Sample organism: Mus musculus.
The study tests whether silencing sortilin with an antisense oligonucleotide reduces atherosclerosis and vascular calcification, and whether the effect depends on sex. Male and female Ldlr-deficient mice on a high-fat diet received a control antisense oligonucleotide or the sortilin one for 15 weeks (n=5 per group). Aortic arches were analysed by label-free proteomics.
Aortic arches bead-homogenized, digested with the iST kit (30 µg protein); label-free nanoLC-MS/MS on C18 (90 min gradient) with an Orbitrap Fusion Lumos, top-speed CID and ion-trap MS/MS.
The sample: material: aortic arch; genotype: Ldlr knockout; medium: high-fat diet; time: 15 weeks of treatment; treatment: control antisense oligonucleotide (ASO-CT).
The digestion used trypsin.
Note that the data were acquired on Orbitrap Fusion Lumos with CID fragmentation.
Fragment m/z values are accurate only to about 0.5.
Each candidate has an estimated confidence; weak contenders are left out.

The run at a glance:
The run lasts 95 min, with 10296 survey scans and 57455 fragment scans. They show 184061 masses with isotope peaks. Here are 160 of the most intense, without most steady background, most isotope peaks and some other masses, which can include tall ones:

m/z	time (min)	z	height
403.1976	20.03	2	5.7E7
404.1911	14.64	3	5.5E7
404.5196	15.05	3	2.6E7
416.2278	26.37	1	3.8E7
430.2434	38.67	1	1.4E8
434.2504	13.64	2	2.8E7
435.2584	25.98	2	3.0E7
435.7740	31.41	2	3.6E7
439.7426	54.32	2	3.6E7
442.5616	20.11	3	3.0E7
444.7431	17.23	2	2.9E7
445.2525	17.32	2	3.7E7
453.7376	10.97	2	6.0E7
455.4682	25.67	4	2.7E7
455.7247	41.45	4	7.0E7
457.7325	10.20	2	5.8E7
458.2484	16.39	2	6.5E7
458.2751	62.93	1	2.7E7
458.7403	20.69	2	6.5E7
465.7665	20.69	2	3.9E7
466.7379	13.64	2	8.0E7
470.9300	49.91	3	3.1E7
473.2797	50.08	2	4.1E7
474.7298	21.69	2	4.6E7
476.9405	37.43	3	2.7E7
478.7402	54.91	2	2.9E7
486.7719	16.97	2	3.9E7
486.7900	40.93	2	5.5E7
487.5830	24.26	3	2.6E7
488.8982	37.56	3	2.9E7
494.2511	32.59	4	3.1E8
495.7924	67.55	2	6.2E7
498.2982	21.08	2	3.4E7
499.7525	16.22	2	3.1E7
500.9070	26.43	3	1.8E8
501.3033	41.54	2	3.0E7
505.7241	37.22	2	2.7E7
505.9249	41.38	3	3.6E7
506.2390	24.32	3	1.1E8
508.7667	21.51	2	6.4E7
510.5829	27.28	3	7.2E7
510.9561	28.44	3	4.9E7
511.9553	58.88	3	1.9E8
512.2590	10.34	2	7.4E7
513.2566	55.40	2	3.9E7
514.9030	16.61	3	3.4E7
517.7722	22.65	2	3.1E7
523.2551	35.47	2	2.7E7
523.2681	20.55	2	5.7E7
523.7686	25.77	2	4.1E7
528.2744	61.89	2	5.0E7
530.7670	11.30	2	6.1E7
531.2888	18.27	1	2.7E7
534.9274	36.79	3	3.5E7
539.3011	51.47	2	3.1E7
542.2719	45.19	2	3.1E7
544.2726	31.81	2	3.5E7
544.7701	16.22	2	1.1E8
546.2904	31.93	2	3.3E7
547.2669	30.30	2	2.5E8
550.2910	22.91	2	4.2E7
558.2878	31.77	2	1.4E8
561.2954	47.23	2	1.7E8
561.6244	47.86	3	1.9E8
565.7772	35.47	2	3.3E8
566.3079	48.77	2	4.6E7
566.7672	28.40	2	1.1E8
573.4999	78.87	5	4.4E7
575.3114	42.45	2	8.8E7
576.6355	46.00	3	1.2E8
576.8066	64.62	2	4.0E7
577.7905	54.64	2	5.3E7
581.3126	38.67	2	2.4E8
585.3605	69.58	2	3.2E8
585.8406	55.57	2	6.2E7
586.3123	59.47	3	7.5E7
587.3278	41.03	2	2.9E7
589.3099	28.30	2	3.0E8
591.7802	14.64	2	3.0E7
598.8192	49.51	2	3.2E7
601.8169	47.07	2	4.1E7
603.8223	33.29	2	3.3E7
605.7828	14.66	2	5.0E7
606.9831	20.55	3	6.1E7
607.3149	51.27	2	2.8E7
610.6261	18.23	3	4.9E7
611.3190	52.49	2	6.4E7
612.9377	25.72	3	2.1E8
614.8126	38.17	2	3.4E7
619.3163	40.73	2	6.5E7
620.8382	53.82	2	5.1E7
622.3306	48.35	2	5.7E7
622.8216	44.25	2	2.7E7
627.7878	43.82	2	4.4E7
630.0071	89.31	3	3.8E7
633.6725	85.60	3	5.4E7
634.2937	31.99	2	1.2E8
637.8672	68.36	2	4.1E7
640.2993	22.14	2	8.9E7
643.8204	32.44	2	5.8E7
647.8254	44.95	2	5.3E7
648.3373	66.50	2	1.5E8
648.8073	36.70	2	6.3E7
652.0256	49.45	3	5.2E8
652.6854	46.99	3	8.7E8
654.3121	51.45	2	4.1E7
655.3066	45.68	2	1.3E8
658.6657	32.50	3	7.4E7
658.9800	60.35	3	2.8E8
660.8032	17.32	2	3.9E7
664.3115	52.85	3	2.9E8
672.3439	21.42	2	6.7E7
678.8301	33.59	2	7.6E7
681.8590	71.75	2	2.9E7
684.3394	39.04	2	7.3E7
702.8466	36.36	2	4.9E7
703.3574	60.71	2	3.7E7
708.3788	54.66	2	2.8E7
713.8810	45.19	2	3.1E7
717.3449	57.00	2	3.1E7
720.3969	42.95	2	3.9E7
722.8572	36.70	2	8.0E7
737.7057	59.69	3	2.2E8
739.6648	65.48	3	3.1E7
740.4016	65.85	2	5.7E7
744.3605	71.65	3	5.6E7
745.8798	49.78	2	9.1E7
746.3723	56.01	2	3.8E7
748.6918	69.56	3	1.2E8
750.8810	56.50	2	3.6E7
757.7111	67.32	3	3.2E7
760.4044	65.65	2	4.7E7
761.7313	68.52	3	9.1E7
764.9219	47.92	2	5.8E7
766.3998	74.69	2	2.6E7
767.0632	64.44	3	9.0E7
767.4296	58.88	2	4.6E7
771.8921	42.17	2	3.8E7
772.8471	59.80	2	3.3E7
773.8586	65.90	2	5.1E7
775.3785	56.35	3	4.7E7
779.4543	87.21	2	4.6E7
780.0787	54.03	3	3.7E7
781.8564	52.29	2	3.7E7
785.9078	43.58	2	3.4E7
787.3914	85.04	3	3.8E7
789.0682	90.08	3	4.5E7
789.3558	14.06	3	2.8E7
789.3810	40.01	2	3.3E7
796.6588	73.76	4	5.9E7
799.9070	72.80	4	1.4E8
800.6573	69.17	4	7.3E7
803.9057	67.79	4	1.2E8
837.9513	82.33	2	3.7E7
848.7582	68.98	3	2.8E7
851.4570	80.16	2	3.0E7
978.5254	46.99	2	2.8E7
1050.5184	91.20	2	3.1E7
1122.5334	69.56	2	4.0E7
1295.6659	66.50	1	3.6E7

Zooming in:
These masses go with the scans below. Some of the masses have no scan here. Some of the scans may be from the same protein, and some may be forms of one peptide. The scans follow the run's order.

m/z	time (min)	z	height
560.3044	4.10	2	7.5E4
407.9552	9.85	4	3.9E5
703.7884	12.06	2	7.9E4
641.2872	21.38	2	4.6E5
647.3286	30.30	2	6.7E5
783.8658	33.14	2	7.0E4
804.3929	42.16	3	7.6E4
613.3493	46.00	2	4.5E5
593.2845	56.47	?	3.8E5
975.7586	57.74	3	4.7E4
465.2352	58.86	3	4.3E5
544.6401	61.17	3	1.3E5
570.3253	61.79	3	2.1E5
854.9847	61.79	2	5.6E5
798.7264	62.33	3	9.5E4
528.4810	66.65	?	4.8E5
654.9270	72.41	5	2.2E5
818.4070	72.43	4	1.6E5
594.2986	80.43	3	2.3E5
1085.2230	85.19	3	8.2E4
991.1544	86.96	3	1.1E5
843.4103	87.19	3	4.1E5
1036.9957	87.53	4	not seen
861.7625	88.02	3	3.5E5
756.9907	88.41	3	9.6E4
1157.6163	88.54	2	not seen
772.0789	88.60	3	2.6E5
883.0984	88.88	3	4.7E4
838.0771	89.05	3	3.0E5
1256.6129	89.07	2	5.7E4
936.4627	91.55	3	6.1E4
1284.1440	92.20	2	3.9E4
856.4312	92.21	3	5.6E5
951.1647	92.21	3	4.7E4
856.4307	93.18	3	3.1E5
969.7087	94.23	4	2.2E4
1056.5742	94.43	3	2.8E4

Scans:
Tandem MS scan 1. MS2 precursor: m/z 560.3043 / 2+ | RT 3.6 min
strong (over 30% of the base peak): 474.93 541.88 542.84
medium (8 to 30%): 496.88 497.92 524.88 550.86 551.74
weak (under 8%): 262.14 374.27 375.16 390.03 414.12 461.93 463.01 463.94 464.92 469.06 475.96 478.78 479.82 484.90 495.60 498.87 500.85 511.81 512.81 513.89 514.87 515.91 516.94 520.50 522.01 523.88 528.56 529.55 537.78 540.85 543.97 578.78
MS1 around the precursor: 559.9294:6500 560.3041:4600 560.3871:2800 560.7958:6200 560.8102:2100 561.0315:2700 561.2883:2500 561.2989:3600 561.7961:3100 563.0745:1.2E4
Hits: unknown

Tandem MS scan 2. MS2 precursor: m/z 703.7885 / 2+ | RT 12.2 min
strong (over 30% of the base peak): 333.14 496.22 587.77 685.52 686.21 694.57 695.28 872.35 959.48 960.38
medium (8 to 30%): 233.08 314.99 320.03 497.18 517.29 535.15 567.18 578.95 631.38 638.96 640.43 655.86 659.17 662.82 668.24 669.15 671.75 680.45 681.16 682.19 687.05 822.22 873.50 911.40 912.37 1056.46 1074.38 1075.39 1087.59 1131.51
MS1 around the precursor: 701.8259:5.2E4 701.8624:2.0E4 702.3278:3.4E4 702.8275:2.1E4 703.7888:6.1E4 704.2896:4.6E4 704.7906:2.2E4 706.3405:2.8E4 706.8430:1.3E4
Hits: unidentified

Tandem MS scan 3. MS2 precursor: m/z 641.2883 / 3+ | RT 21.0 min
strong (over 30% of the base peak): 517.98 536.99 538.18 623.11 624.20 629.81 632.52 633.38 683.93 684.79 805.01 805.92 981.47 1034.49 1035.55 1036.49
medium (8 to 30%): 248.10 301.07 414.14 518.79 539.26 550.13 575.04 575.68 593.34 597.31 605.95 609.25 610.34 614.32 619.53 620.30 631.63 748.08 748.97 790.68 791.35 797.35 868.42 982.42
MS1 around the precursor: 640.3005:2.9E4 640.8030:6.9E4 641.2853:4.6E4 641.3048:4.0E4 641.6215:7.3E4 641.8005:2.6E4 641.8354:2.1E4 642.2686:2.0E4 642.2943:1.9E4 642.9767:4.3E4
Hits: unknown

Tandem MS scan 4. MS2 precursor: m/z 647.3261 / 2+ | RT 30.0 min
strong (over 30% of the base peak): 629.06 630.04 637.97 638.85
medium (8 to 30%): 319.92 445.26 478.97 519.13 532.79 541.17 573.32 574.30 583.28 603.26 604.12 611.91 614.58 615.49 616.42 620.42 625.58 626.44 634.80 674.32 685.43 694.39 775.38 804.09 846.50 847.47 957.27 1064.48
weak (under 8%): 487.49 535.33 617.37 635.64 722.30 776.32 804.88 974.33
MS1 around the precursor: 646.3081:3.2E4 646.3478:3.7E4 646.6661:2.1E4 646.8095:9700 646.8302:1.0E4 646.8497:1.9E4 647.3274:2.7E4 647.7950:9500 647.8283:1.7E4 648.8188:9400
Hits:
- DGFQATTQGQLK, probability 0.99
From: Dedicator of cytokinesis protein 1 (Dock1, Q8BUR4)
Fragment annotation: 445.26 y4; 573.32 y5; 674.32 y6; 775.38 y7; 846.50 y8; 519.13 b5; 603.26 b6-NH3; 637.97 p-H2O++; 776.32 y7 13C; 847.47 y8 13C

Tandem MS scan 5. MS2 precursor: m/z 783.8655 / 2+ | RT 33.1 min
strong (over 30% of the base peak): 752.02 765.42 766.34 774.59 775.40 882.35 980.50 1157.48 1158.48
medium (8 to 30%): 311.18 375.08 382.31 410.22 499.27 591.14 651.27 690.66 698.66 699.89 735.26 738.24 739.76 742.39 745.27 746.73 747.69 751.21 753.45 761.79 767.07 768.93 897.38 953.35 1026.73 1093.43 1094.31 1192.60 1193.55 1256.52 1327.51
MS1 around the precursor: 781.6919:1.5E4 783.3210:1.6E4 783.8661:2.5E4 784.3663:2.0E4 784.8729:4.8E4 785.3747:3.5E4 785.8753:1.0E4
Hits:
- PAAAVGM(ox)AGSFTDAER, probability 0.99
From: Kinesin-1 heavy chain (Kif5b, Q61768)
Fragment annotation: 375.08 y3; 591.14 y5; 738.24 y6; 882.35 y8; 953.35 y9; 1157.48 y11; 1256.52 y12; 1327.51 y13; 699.89 y14++; 735.26 y15++; 311.18 b4; 410.22 b5; 742.39 b9; 1192.60 b13; 382.31 a5; 774.59 p-H2O++; 1158.48 y11 13C; 1193.55 b13 13C

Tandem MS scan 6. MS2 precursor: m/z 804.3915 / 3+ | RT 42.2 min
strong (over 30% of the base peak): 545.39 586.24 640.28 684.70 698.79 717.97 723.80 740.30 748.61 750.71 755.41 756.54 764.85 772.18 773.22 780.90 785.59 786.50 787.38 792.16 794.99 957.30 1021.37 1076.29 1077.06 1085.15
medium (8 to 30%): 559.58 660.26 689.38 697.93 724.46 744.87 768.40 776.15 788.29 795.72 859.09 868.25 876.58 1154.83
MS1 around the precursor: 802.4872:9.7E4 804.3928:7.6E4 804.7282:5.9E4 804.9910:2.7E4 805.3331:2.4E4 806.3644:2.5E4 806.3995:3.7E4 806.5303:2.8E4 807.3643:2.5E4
Hits:
- LEQQC(cam)QQQQQQ(deam)VEGLTHSLK, probability 0.25
- LEQQC(cam)QQQQQ(deam)QVEGLTHSLK, probability 0.15
- LEQQ(deam)C(cam)QQQQQQVEGLTHSLK, probability 0.15
- LEQQC(cam)QQQQ(deam)QQVEGLTHSLK, probability 0.10
The site of the modification is ambiguous.
From: Nuclear mitotic apparatus protein 1 (Numa1, E9Q7G0), if the peptide is right
Fragment annotation, assuming the first: 755.41 y7; 684.70 y12++; 957.30 y16++; 1021.37 y17++; 1085.15 y18++; 764.85 b12++; 868.25 y15-H2O++

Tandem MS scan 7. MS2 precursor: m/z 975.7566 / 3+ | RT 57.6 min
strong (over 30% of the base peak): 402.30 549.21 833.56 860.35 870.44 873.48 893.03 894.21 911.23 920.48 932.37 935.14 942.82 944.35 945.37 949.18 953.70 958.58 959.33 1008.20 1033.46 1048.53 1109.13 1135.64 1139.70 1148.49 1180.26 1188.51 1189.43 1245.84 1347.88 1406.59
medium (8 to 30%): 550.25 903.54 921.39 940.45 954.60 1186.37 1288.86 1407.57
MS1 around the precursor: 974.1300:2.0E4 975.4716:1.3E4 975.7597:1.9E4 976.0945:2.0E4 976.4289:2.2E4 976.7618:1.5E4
Hits:
- C(cam)DNSSM(ox)SLQM(ox)GYTQGANQSGQVFGLGR, probability 0.90
From: Calponin-2 (Cnn2, Q08093)
Fragment annotation: 402.30 y4; 549.21 y5; 833.56 y8; 920.48 y9; 1048.53 y10; 870.44 y17++; 944.35 y18++; 1008.20 y19++; 911.23 b8; 1186.37 b10; 1406.59 b12; 1139.70 b21++; 1347.88 b25++; 903.54 y9-NH3; 873.48 b16-H2O++; 550.25 y5 13C; 1407.57 b12 13C

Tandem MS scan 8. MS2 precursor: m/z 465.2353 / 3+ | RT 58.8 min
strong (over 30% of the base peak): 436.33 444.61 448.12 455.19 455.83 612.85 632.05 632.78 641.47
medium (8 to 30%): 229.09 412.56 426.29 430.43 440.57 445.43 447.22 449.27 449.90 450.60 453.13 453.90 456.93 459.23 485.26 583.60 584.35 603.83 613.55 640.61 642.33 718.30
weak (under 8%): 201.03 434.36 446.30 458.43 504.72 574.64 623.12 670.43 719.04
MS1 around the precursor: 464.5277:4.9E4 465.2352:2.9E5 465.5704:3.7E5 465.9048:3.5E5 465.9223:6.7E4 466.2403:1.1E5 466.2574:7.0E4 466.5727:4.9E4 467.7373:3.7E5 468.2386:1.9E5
Hits: unknown

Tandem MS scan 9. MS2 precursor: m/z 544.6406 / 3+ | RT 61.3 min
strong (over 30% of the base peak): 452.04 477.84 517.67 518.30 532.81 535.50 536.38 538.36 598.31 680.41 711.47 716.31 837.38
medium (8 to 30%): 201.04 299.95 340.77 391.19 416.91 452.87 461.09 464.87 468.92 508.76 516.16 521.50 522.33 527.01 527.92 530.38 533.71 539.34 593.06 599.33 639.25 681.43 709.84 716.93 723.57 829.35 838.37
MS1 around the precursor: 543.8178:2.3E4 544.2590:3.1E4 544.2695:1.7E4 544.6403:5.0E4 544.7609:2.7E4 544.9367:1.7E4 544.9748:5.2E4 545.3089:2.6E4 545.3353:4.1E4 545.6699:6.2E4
Hits:
- TVTSAAMTSALPIIQK, probability 0.60
From: Perilipin-2 (Plin2, P43883), if the peptide is right
Fragment annotation: 598.31 y5; 299.95 y5++; 711.47 y6; 716.31 y14++; 201.04 b2; 461.09 b10++; 517.67 b11++; 416.91 b9-H2O++; 508.76 b11-H2O++; 599.33 y5 13C

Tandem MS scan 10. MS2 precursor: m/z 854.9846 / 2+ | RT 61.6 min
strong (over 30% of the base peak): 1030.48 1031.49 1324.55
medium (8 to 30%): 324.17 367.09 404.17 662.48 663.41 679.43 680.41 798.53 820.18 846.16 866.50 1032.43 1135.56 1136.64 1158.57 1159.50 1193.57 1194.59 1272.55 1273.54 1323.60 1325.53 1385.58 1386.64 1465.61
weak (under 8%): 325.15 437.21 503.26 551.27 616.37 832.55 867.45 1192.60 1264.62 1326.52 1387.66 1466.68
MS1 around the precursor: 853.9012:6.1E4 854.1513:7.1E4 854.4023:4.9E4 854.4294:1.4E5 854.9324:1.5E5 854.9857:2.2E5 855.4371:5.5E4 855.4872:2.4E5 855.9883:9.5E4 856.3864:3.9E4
Hits:
- LPILNQPTSEIVASAR, probability 0.99
From: Perilipin-2 (Plin2, P43883)
Fragment annotation: 404.17 y4; 503.26 y5; 616.37 y6; 832.55 y8; 1030.48 y10; 1158.57 y11; 1272.55 y12; 1385.58 y13; 798.53 y15++; 324.17 b3; 437.21 b4; 551.27 b5; 679.43 b6; 662.48 b6-NH3; 846.16 p-H2O++; 680.41 b6 13C; 1031.49 y10 13C; 1159.50 y11 13C; 1273.54 y12 13C

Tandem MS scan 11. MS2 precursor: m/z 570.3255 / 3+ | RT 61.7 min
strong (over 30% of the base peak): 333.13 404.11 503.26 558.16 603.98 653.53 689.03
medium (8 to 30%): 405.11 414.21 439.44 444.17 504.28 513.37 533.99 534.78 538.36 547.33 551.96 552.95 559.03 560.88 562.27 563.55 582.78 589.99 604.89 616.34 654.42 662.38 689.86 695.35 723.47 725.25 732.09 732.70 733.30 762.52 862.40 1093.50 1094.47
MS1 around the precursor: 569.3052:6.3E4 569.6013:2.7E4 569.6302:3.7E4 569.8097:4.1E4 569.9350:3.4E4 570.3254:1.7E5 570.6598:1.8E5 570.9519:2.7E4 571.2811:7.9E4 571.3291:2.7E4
The same neutral mass as scan 10, at another charge and at about the same time. The peaks in common include that scan's y4, y5 and y6.
Hits:
- LPILNQPTSEIVASAR, probability 0.90
From: Perilipin-2 (Plin2, P43883)
Fragment annotation: 333.13 y3; 404.11 y4; 503.26 y5; 616.34 y6; 439.44 b8++; 1093.50 b10; 547.33 b10++; 603.98 b11++; 653.53 b12++; 689.03 b13++; 732.70 b14++; 662.38 b6-NH3; 538.36 b10-H2O++; 723.47 b14-H2O++; 405.11 y4 13C; 504.28 y5 13C; 1094.47 b10 13C

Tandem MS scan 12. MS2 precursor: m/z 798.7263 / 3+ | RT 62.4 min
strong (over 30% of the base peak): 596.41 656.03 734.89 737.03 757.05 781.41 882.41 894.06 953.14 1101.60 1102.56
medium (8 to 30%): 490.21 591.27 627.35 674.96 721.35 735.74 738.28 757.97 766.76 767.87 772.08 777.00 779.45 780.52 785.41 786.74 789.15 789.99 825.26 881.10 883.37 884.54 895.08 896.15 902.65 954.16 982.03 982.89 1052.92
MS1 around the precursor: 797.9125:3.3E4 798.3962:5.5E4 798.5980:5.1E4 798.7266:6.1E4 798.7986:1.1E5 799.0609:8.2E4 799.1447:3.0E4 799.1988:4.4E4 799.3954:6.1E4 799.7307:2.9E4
Hits:
- DIAITSDKPAAAVGMAGSFTDAER, probability 0.90
From: Kinesin-1 heavy chain (Kif5b, Q61768)
Fragment annotation: 490.21 y4; 591.27 y5; 825.26 y7; 882.41 y8; 627.35 b13++; 656.03 b14++; 757.05 b16++; 785.41 b17++; 902.65 b19++; 1101.60 b23-H2O++; 721.35 b15++ or y6-NH3; 953.14 b20++ or y9; 883.37 y8 13C

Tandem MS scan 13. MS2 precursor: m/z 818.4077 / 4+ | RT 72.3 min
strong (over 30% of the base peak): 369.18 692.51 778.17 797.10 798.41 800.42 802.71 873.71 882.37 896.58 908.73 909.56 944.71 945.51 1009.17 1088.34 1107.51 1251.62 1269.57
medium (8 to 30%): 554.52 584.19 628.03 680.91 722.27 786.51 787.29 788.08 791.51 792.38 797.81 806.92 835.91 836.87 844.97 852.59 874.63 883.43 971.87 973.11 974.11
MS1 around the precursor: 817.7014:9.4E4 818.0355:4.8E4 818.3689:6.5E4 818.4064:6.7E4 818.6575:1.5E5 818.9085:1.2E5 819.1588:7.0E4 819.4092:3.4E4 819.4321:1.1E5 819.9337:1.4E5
Hits:
- SGTIGSHELPGAFEAAGFHLNEHLYSM(ox)IIR, probability 0.90
From: Calpain small subunit 1 (Capns1, O88456)
Fragment annotation: 798.41 y6; 844.97 y13++; 944.71 y16++; 1009.17 y17++; 722.27 y18+++; 797.10 y21+++; 1251.62 y22++; 971.87 y26+++; 882.37 b9; 1107.51 b12; 554.52 b12++; 628.03 b13++; 692.51 b14++; 792.38 b17++; 908.73 b26+++ or y15++; 883.43 b9 13C

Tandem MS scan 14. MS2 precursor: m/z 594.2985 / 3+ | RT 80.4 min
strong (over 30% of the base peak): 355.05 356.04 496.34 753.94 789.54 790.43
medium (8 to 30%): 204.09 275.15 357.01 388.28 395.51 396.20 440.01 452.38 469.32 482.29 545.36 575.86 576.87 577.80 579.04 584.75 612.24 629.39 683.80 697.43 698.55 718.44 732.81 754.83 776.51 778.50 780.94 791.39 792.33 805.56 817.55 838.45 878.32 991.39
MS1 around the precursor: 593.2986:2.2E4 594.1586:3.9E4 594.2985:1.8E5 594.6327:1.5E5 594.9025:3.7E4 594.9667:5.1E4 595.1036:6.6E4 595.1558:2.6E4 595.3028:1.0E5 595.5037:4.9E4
Hits:
- SKEEAFDAIC(cam)Q(deam)LIAGK, probability 0.95
From: Tubulin polymerization-promoting protein family member 3 (Tppp3, Q9CRB6)
Fragment annotation: 204.09 y2; 275.15 y3; 388.28 y4; 790.43 y7; 452.38 y8++; 878.32 b8; 440.01 b8++; 991.39 b9; 496.34 b9++; 697.43 b12++; 753.94 b13++; 789.54 b14++; 838.45 y15-H2O++; 545.36 y10++ or b5; 791.39 y7 13C

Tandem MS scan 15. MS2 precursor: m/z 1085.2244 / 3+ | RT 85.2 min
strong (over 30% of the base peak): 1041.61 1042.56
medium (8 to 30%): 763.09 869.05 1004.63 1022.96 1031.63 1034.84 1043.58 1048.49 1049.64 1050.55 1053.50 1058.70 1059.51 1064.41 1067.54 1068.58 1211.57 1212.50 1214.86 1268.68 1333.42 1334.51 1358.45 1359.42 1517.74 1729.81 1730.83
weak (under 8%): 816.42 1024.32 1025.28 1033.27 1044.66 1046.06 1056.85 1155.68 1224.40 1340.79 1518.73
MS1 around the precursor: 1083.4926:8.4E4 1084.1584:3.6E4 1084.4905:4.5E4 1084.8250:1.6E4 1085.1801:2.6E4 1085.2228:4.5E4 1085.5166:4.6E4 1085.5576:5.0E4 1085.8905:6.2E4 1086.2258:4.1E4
Hits:
- N(deam)LTQQLQTTC(cam)QTVLVNAQGLPQNIQDQAK, probability 0.40
- NLTQ(deam)QLQTTC(cam)QTVLVNAQGLPQNIQDQAK, probability 0.15
- NLTQQ(deam)LQTTC(cam)QTVLVNAQGLPQNIQDQAK, probability 0.10
- NLTQQLQTTC(cam)Q(deam)TVLVNAQGLPQNIQDQAK, probability 0.10
The site of the modification is ambiguous.
From: Perilipin-2 (Plin2, P43883), if the peptide is right
Fragment annotation, assuming the first: 816.42 y7; 1041.61 y9; 1211.57 y11; 763.09 y14++; 869.05 y16++; 1033.27 y19++; 1334.51 y24++; 1517.74 b13; 1729.81 b15; 1050.55 b19++; 1155.68 b21++; 1333.42 b24++; 1042.56 y9 13C; 1212.50 y11 13C; 1730.83 b15 13C

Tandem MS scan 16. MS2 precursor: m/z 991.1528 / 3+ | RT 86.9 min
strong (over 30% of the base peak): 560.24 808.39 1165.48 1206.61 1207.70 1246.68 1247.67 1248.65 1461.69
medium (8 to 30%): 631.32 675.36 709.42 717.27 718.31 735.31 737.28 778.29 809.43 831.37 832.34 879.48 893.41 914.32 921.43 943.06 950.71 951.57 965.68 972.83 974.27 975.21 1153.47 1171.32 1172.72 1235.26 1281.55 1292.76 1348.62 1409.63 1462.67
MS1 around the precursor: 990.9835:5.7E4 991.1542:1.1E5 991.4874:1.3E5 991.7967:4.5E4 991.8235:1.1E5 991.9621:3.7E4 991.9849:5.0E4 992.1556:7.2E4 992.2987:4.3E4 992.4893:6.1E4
Hits:
- LLTM(ox)EINPDYAAITQQM(ox)LDFAGLQDK, probability 0.99
From: Catechol O-methyltransferase (Comt, O88587)
Fragment annotation: 560.24 y5; 631.32 y6; 778.29 y7; 893.41 y8; 1153.47 y10; 1281.55 y11; 1409.63 y12; 717.27 b6; 831.37 b7; 1348.62 b12; 1461.69 b13; 1171.32 b20++; 1235.26 b22++; 1206.61 b21++ or b10; 1462.67 b13 13C

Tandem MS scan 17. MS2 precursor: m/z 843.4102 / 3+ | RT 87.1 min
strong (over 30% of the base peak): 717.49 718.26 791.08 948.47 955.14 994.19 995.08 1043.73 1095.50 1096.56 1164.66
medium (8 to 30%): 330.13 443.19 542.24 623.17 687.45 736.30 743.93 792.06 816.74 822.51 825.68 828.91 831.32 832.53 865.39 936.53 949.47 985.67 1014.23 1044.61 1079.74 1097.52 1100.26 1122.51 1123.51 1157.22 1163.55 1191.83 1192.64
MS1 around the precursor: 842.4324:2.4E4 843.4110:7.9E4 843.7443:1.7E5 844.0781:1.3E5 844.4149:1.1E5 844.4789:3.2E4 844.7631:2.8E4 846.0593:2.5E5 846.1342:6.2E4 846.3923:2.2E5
Hits:
- SELLVDQYFPLTQEELEM(ox)EAK, probability 0.99
From: Perilipin-2 (Plin2, P43883)
Fragment annotation: 623.17 y5; 736.30 y6; 865.39 y7; 1122.51 y9; 717.49 y12++; 791.08 y13++; 936.53 y15++; 994.19 y16++; 1043.73 y17++; 1100.26 y18++; 330.13 b3; 443.19 b4; 542.24 b5; 948.47 b8; 1095.50 b9; 1191.83 b20++; 949.47 b8 13C; 1096.56 b9 13C; 1123.51 y9 13C

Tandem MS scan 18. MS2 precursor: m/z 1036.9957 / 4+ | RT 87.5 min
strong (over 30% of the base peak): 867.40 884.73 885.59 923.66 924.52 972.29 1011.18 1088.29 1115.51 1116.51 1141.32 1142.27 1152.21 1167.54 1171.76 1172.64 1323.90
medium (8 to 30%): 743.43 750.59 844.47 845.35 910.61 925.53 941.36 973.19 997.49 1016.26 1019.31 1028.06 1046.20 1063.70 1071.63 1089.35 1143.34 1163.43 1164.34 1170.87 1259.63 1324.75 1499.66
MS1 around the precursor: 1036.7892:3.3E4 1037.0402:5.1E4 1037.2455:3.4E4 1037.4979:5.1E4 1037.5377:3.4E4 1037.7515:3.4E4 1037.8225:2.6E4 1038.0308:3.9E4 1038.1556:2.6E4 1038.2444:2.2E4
Hits:
- DLESLRDYVQSQLQGSEAAPETVEPSEAPVMAAEPTGDK, probability 0.60
From: Thioredoxin domain-containing protein 5 (Txndc5, Q91W90), if the peptide is right
Fragment annotation: 1115.51 y11; 1499.66 y15; 750.59 y15++; 1028.06 y20++; 1063.70 y21++; 1163.43 y23++; 867.40 b15++; 910.61 b16++; 1046.20 b19++; 1323.90 b24++; 1116.51 y11 13C

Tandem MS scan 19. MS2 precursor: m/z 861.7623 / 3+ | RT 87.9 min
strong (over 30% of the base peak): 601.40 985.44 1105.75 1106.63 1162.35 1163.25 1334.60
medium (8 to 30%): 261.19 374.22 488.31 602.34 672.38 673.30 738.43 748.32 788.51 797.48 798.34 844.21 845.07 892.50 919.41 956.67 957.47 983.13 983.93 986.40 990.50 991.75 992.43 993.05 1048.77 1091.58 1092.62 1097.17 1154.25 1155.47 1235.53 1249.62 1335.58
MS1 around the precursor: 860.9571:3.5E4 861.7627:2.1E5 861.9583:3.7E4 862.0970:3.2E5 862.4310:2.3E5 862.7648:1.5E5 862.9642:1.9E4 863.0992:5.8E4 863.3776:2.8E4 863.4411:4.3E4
Hits:
- LFVQLAGDDM(ox)EVSATELM(ox)NILNK, probability 0.99
From: Calpain small subunit 1 (Capns1, O88456)
Fragment annotation: 374.22 y3; 748.32 y6; 990.50 y8; 1091.58 y9; 1249.62 y11; 956.67 y17++; 488.31 b4; 672.38 b6; 1334.60 b12; 797.48 b15++; 1105.75 b20++; 788.51 b15-H2O++; 261.19 b2 or y2; 601.40 y5 or b5; 919.41 y16-NH3++ or y16-H2O++; 983.13 b18-H2O++ or y18-H2O++; 991.75 y18++ or b18++; 1048.77 y19++ or b19++; 1162.35 y21++ or b21++; 1235.53 b11 or y22++; 673.30 b6 13C; 1092.62 y9 13C; 1335.58 b12 13C

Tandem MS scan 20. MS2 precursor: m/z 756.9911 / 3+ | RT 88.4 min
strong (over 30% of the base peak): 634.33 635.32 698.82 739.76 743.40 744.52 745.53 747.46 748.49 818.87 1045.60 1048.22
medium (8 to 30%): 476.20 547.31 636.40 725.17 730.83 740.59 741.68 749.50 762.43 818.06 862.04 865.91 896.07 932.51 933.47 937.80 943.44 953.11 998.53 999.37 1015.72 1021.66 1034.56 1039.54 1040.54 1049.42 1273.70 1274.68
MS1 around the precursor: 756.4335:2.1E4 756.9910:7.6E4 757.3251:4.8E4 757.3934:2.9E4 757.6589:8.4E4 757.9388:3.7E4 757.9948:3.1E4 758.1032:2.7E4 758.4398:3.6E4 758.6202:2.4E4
Hits:
- YADESGNM(ox)DFDNFISC(cam)LVR, probability 0.90
From: Calpain small subunit 1 (Capns1, O88456)
Fragment annotation: 547.31 y4; 634.33 y5; 747.46 y6; 896.07 y15++; 862.04 b15++; 998.53 b17++; 1048.22 b18++; 635.32 y5 13C

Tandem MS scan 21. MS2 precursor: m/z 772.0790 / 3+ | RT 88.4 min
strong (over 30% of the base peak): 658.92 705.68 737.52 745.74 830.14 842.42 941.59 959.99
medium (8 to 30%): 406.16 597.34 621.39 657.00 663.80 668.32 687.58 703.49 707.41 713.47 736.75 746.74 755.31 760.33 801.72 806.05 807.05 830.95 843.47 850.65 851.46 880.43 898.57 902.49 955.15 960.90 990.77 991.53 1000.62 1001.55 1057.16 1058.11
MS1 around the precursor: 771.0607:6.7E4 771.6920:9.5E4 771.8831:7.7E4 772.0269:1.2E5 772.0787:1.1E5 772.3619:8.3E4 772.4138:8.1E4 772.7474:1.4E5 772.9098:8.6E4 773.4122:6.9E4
Hits:
- VANLPLVSSTYDLVSSAYVSTK, probability 0.90
From: Perilipin-2 (Plin2, P43883)
Fragment annotation: 597.34 y5; 668.32 y6; 755.31 y7; 842.42 y8; 941.59 y9; 707.41 b7; 687.58 b13++; 990.77 b19++; 850.65 b17-H2O++; 843.47 y8 13C

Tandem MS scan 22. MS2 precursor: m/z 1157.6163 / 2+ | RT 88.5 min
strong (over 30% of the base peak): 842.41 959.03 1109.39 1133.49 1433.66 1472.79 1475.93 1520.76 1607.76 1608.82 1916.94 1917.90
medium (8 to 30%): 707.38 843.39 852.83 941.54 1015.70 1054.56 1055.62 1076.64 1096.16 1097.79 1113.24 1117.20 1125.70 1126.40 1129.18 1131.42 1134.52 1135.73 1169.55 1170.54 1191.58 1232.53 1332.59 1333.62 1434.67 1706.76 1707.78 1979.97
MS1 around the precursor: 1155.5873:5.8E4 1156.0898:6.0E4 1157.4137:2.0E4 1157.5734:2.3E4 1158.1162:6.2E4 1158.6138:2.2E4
Same neutral mass as scan 21, in a different charge state and at about the same time. The peaks in common include that scan's b7, y8 and y9.
Hits:
- VANLPLVSSTYDLVSSAYVSTK, probability 0.99
From: Perilipin-2 (Plin2, P43883)
Fragment annotation: 842.41 y8; 941.54 y9; 1054.56 y10; 1169.55 y11; 1332.59 y12; 1433.66 y13; 1520.76 y14; 1607.76 y15; 1706.76 y16; 1916.94 y18; 959.03 y18++; 1015.70 y19++; 707.38 b7; 1472.79 b14; 1979.97 b19; 843.39 y8 13C; 1170.54 y11 13C; 1333.62 y12 13C; 1434.67 y13 13C; 1608.82 y15 13C; 1707.78 y16 13C; 1917.90 y18 13C

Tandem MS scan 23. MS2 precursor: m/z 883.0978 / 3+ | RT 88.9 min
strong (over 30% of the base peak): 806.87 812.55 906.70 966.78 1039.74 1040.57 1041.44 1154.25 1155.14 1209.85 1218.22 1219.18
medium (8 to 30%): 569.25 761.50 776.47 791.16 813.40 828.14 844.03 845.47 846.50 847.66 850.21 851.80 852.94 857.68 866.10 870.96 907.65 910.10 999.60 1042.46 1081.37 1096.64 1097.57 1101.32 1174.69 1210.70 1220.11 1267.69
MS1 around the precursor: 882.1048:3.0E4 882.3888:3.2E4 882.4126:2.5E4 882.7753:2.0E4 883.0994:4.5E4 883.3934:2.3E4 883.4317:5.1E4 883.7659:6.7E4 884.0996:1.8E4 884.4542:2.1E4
Hits:
- IVQDIFNYIYSM(ox)DENLEFHIK, probability 0.90
From: Kinesin-1 heavy chain (Kif5b, Q61768)
Fragment annotation: 828.14 y13++; 966.78 y15++; 1039.74 y16++; 1096.64 y17++; 1154.25 y18++; 1218.22 y19++; 1267.69 y20++; 569.25 b5; 812.55 y19+++ or b7-H2O

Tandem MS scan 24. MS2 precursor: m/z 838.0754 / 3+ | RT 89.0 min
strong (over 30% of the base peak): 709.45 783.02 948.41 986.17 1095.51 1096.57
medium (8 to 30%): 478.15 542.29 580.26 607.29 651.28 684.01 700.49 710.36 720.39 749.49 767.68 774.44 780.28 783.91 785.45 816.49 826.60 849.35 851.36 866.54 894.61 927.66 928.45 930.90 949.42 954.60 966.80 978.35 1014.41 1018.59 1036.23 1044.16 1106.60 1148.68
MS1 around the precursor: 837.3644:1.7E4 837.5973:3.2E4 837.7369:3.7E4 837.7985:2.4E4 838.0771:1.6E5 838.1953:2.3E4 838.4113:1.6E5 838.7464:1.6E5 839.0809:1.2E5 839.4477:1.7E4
Compared with scan 17, this peptide measures about 16.00 Da lighter. Shared peaks include scan 17's b5, b8 and b9. Shifted by that mass, divided by the ion's charge: that scan's y5 to 607.29, y6 to 720.39, y7 to 849.35, y9 to 1106.60, y12++ to 709.45.
Hits:
- SELLVDQYFPLTQEELEMEAK, probability 0.99
From: Perilipin-2 (Plin2, P43883)
Fragment annotation: 478.15 y4; 607.29 y5; 720.39 y6; 849.35 y7; 978.35 y8; 1106.60 y9; 709.45 y12++; 783.02 y13++; 928.45 y15++; 986.17 y16++; 1148.68 y19++; 542.29 b5; 785.45 b7; 948.41 b8; 1095.51 b9; 700.49 y12-H2O++; 949.42 b8 13C; 1096.57 b9 13C

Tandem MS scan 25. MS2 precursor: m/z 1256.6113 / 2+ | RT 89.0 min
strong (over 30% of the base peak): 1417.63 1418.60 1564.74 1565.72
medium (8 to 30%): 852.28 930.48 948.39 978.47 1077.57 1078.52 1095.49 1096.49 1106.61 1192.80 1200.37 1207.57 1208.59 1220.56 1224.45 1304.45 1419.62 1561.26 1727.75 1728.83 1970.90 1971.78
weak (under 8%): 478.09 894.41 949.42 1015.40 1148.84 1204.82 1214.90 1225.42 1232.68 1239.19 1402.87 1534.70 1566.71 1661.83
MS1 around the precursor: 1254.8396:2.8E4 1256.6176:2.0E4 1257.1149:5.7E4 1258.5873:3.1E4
The same neutral mass as scan 24, in a different charge state and at about the same time. Recurring here: scan 24's b8, b9, y4, y8, y9 and y19++.
Hits:
- SELLVDQYFPLTQEELEMEAK, probability 0.99
From: Perilipin-2 (Plin2, P43883)
Fragment annotation: 478.09 y4; 978.47 y8; 1106.61 y9; 1207.57 y10; 1417.63 y12; 1564.74 y13; 1727.75 y14; 1970.90 y16; 1148.84 y19++; 948.39 b8; 1095.49 b9; 1534.70 b13; 930.48 b8-H2O; 1077.57 b9-H2O; 949.42 b8 13C; 1096.49 b9 13C; 1208.59 y10 13C; 1418.60 y12 13C; 1565.72 y13 13C; 1728.83 y14 13C; 1971.78 y16 13C

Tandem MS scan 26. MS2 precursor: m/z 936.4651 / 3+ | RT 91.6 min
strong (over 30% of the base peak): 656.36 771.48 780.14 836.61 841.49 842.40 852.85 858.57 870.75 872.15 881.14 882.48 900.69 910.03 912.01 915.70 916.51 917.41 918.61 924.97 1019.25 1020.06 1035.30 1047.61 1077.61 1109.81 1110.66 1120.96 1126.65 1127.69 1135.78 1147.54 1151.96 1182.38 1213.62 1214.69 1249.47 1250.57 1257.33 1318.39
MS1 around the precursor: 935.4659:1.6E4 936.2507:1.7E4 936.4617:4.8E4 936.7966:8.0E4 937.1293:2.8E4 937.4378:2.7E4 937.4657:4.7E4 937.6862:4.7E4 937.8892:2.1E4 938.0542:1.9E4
Hits:
- FSEPFYTYTISEDTPIGTEIDLIR, probability 0.90
From: FAT atypical cadherin 1 (Fat1, A0A1L1SQU7)
Fragment annotation: 916.51 y8; 1126.65 y10; 780.14 y14++; 836.61 y15++; 1019.25 y18++; 771.48 b6; 1035.30 b8; 1249.47 b10; 841.49 b14++; 917.41 y8 13C; 1127.69 y10 13C; 1250.57 b10 13C

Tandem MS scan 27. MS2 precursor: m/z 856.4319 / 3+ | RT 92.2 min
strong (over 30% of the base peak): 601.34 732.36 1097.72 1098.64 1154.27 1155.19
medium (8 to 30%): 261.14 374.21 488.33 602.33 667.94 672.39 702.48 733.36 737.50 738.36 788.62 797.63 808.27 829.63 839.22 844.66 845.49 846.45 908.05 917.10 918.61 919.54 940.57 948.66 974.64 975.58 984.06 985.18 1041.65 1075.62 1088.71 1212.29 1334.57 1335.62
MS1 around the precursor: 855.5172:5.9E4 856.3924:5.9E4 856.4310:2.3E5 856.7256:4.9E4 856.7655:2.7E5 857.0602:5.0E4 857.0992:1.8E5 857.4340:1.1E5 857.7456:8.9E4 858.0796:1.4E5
Relative to scan 19, the neutral mass is about 15.99 Da lighter. Recurring here: that scan's b4, b6, b12, b15++ and y3. Moved by the same mass, divided by the ion's charge: scan 19's b20++ to 1097.72, y6 to 732.36, y8 to 974.64, y9 to 1075.62, y17++ to 948.66.
Hits:
- LFVQLAGDDM(ox)EVSATELMNILNK, probability 0.99
From: Calpain small subunit 1 (Capns1, O88456)
Fragment annotation: 374.21 y3; 732.36 y6; 845.49 y7; 974.64 y8; 1075.62 y9; 948.66 y17++; 488.33 b4; 672.39 b6; 1334.57 b12; 667.94 b12++; 797.63 b15++; 918.61 b17++; 1097.72 b20++; 702.48 b13-H2O++; 788.62 b15-H2O++; 1088.71 b20-H2O++; 261.14 y2 or b2; 601.34 y5 or b5; 984.06 y18++ or b18++; 1154.27 y21++ or b21++; 733.36 y6 13C; 846.45 y7 13C; 1335.62 b12 13C

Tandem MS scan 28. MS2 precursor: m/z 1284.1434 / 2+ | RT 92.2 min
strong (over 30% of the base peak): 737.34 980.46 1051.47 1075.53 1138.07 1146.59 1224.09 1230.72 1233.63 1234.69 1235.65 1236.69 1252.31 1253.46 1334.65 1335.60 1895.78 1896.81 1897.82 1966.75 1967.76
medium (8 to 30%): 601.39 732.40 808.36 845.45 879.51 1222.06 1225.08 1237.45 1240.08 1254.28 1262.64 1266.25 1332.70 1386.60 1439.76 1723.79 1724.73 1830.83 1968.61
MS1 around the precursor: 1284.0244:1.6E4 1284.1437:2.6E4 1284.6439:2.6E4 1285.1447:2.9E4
Same neutral mass as scan 27, at another charge and at about the same time. Recurring here: scan 27's b12, y6, y7 and y9.
Hits:
- LFVQLAGDDM(ox)EVSATELMNILNK, probability 0.90
From: Calpain small subunit 1 (Capns1, O88456)
Fragment annotation: 732.40 y6; 845.45 y7; 1075.53 y9; 1146.59 y10; 1233.63 y11; 1332.70 y12; 1723.79 y15; 1895.78 y17; 1966.75 y18; 1334.65 b12; 601.39 y5 or b5; 1335.60 b12 13C; 1724.73 y15 13C

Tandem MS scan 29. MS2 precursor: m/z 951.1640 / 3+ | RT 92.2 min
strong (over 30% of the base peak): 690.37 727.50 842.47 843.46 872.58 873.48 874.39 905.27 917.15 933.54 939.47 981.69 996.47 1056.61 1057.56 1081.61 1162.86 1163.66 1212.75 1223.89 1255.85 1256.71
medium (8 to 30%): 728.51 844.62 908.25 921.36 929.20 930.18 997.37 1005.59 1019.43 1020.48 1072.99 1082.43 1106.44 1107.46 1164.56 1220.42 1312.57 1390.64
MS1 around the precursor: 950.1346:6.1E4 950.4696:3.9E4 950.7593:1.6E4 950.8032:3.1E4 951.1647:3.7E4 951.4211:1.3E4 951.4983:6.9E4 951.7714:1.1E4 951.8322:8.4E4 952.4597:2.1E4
Hits:
- NAEVLYSIESGNIGNSFTIDPILGSIK, probability 0.90
From: FAT atypical cadherin 1 (Fat1, A0A1L1SQU7)
Fragment annotation: 727.50 y7; 842.47 y8; 1056.61 y10; 917.15 y18++; 981.69 y19++; 1081.61 y21++; 690.37 b6; 1019.43 b9; 1106.44 b10; 1390.64 b13; 1005.59 b19++; 996.47 b19-H2O++; 728.51 y7 13C; 843.46 y8 13C; 1020.48 b9 13C; 1107.46 b10 13C

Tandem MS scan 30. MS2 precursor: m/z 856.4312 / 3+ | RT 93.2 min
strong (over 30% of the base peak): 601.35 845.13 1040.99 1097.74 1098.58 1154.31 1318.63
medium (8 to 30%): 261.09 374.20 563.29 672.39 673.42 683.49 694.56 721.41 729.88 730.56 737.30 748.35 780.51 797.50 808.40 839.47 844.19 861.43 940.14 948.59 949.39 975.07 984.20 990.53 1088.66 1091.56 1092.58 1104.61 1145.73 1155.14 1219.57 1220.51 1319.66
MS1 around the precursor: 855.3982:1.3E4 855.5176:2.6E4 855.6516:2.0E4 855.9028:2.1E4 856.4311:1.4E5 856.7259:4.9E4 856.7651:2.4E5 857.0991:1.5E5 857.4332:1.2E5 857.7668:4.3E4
The same precursor as scan 27. A modification may sit on another residue here, which would move the fragments between the two sites. The peaks in common include that scan's b6, b20++, y3 and y17++.
Hits:
- LFVQLAGDDMEVSATELM(ox)NILNK, probability 0.99
From: Calpain small subunit 1 (Capns1, O88456)
Fragment annotation: 374.20 y3; 748.35 y6; 861.43 y7; 990.53 y8; 1091.56 y9; 948.59 y17++; 1104.61 y20++; 672.39 b6; 1219.57 b11; 1318.63 b12; 1097.74 b20++; 694.56 b13-H2O++; 729.88 b14-H2O++; 780.51 b15-H2O++; 845.13 b16-H2O++; 1088.66 b20-H2O++; 261.09 y2 or b2; 601.35 y5 or b5; 975.07 b18-H2O++ or y18-H2O++; 984.20 y18++ or b18++; 1040.99 b19++ or y19++; 1154.31 y21++ or b21++; 673.42 b6 13C; 1092.58 y9 13C; 1319.66 b12 13C

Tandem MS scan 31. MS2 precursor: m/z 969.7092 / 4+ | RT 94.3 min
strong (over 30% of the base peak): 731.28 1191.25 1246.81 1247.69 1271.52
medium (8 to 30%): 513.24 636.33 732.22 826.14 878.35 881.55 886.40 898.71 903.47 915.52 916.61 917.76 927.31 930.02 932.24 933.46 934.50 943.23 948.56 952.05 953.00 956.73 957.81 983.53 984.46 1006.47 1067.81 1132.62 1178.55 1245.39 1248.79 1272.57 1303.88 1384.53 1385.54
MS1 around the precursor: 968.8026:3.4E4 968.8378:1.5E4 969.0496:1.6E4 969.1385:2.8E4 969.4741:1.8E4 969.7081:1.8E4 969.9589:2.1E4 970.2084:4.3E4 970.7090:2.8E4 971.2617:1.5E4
Hits:
- VTEDENDEPIEIPSEDDGTVLLSTVTAQFPGAC(cam)GLR(cit), probability 0.35
From: TAR DNA-binding protein 43 (Tardbp, Q921F2), if the peptide is right
Fragment annotation: 731.28 y7; 878.35 y8; 1006.47 y9; 1178.55 y11; 1246.81 y24++; 932.24 b8; 1271.52 b11; 636.33 b11++; 1384.53 b12; 732.22 y7 13C; 1272.57 b11 13C; 1385.54 b12 13C

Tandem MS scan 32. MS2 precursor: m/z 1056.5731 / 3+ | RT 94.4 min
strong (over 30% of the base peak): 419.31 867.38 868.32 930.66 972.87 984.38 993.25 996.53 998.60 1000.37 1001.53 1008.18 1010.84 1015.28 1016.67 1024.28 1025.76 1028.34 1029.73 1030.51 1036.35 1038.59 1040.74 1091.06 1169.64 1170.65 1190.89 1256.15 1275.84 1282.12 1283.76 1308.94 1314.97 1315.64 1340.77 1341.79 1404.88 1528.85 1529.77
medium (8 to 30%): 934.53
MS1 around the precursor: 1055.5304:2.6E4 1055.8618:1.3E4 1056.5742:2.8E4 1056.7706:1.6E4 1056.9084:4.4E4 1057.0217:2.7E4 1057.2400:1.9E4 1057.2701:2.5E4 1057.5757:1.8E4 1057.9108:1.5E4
Hits:
- LKVEAPQALSENVLFGMGNPLLDISAVVDK, probability 0.60
From: Adenosine kinase (Adk, P55264), if the peptide is right
Fragment annotation: 1169.64 y11; 1283.76 y12; 1340.77 y13; 1528.85 y15; 419.31 b8++; 1000.37 b19++; 1275.84 b24++; 1341.79 y13 13C; 1529.77 y15 13C

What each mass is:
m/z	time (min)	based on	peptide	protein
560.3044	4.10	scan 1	unassigned	-
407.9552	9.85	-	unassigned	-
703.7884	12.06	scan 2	unassigned	-
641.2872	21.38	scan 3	unassigned	-
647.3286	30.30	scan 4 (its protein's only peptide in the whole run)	DGFQATTQGQLK	Dock1 (rests on one peptide)
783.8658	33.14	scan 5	PAAAVGM(ox)AGSFTDAER	Kif5b
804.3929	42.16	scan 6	LEQQC(cam)QQQQQQ(deam)VEGLTHSLK (only a guess)	Numa1, if the peptide is right
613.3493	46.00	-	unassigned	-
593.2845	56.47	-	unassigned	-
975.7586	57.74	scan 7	C(cam)DNSSM(ox)SLQM(ox)GYTQGANQSGQVFGLGR	Cnn2
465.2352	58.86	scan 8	unassigned	-
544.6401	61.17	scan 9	TVTSAAMTSALPIIQK (uncertain)	Plin2, if the peptide is right
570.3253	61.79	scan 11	LPILNQPTSEIVASAR	Plin2
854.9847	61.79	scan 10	LPILNQPTSEIVASAR	Plin2
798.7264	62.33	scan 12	DIAITSDKPAAAVGMAGSFTDAER	Kif5b
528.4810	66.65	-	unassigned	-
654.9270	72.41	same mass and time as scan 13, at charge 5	SGTIGSHELPGAFEAAGFHLNEHLYSM(ox)IIR	Capns1
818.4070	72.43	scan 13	SGTIGSHELPGAFEAAGFHLNEHLYSM(ox)IIR	Capns1
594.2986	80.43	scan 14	SKEEAFDAIC(cam)Q(deam)LIAGK	Tppp3
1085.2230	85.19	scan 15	N(deam)LTQQLQTTC(cam)QTVLVNAQGLPQNIQDQAK (only a guess)	Plin2, if the peptide is right
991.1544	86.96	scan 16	LLTM(ox)EINPDYAAITQQM(ox)LDFAGLQDK	Comt
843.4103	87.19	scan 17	SELLVDQYFPLTQEELEM(ox)EAK	Plin2
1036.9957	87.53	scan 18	DLESLRDYVQSQLQGSEAAPETVEPSEAPVMAAEPTGDK (uncertain)	Txndc5, if the peptide is right
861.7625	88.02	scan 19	LFVQLAGDDM(ox)EVSATELM(ox)NILNK	Capns1
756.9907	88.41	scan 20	YADESGNM(ox)DFDNFISC(cam)LVR	Capns1
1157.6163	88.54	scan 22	VANLPLVSSTYDLVSSAYVSTK	Plin2
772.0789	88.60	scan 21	VANLPLVSSTYDLVSSAYVSTK	Plin2
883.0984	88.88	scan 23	IVQDIFNYIYSM(ox)DENLEFHIK	Kif5b
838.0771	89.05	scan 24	SELLVDQYFPLTQEELEMEAK	Plin2
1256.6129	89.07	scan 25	SELLVDQYFPLTQEELEMEAK	Plin2
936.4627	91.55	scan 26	FSEPFYTYTISEDTPIGTEIDLIR	Fat1
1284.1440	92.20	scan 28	LFVQLAGDDM(ox)EVSATELMNILNK	Capns1
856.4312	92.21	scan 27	LFVQLAGDDM(ox)EVSATELMNILNK	Capns1
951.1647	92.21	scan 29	NAEVLYSIESGNIGNSFTIDPILGSIK	Fat1
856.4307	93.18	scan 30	LFVQLAGDDMEVSATELM(ox)NILNK	Capns1
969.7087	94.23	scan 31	VTEDENDEPIEIPSEDDGTVLLSTVTAQFPGAC(cam)GLR(cit) (only a guess)	Tardbp, if the peptide is right
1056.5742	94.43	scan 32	LKVEAPQALSENVLFGMGNPLLDISAVVDK (uncertain)	Adk, if the peptide is right

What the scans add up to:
- Scans 5, 12 and 23: 3 peptides of Kinesin-1 heavy chain (Kif5b, Q61768). These scans cover residues 111-131 and 395-418 of its 963 residues.
- Scans 10, 11, 17, 21, 22, 24 and 25: 3 peptides of Perilipin-2 (Plin2, P43883). These scans cover residues 16-37, 94-109 and 181-201 of its 425 residues. Scans 9 and 15 may belong here too.
- Scans 13, 19, 20, 27, 28 and 30: 3 peptides of Calpain small subunit 1 (Capns1, O88456). These scans cover residues 104-126, 186-215 and 217-235 of its 268 residues.
- Scans 26 and 29: 2 peptides of FAT atypical cadherin 1 (Fat1, A0A1L1SQU7). These scans cover residues 1619-1645 and 2728-2751 of its 4645 residues.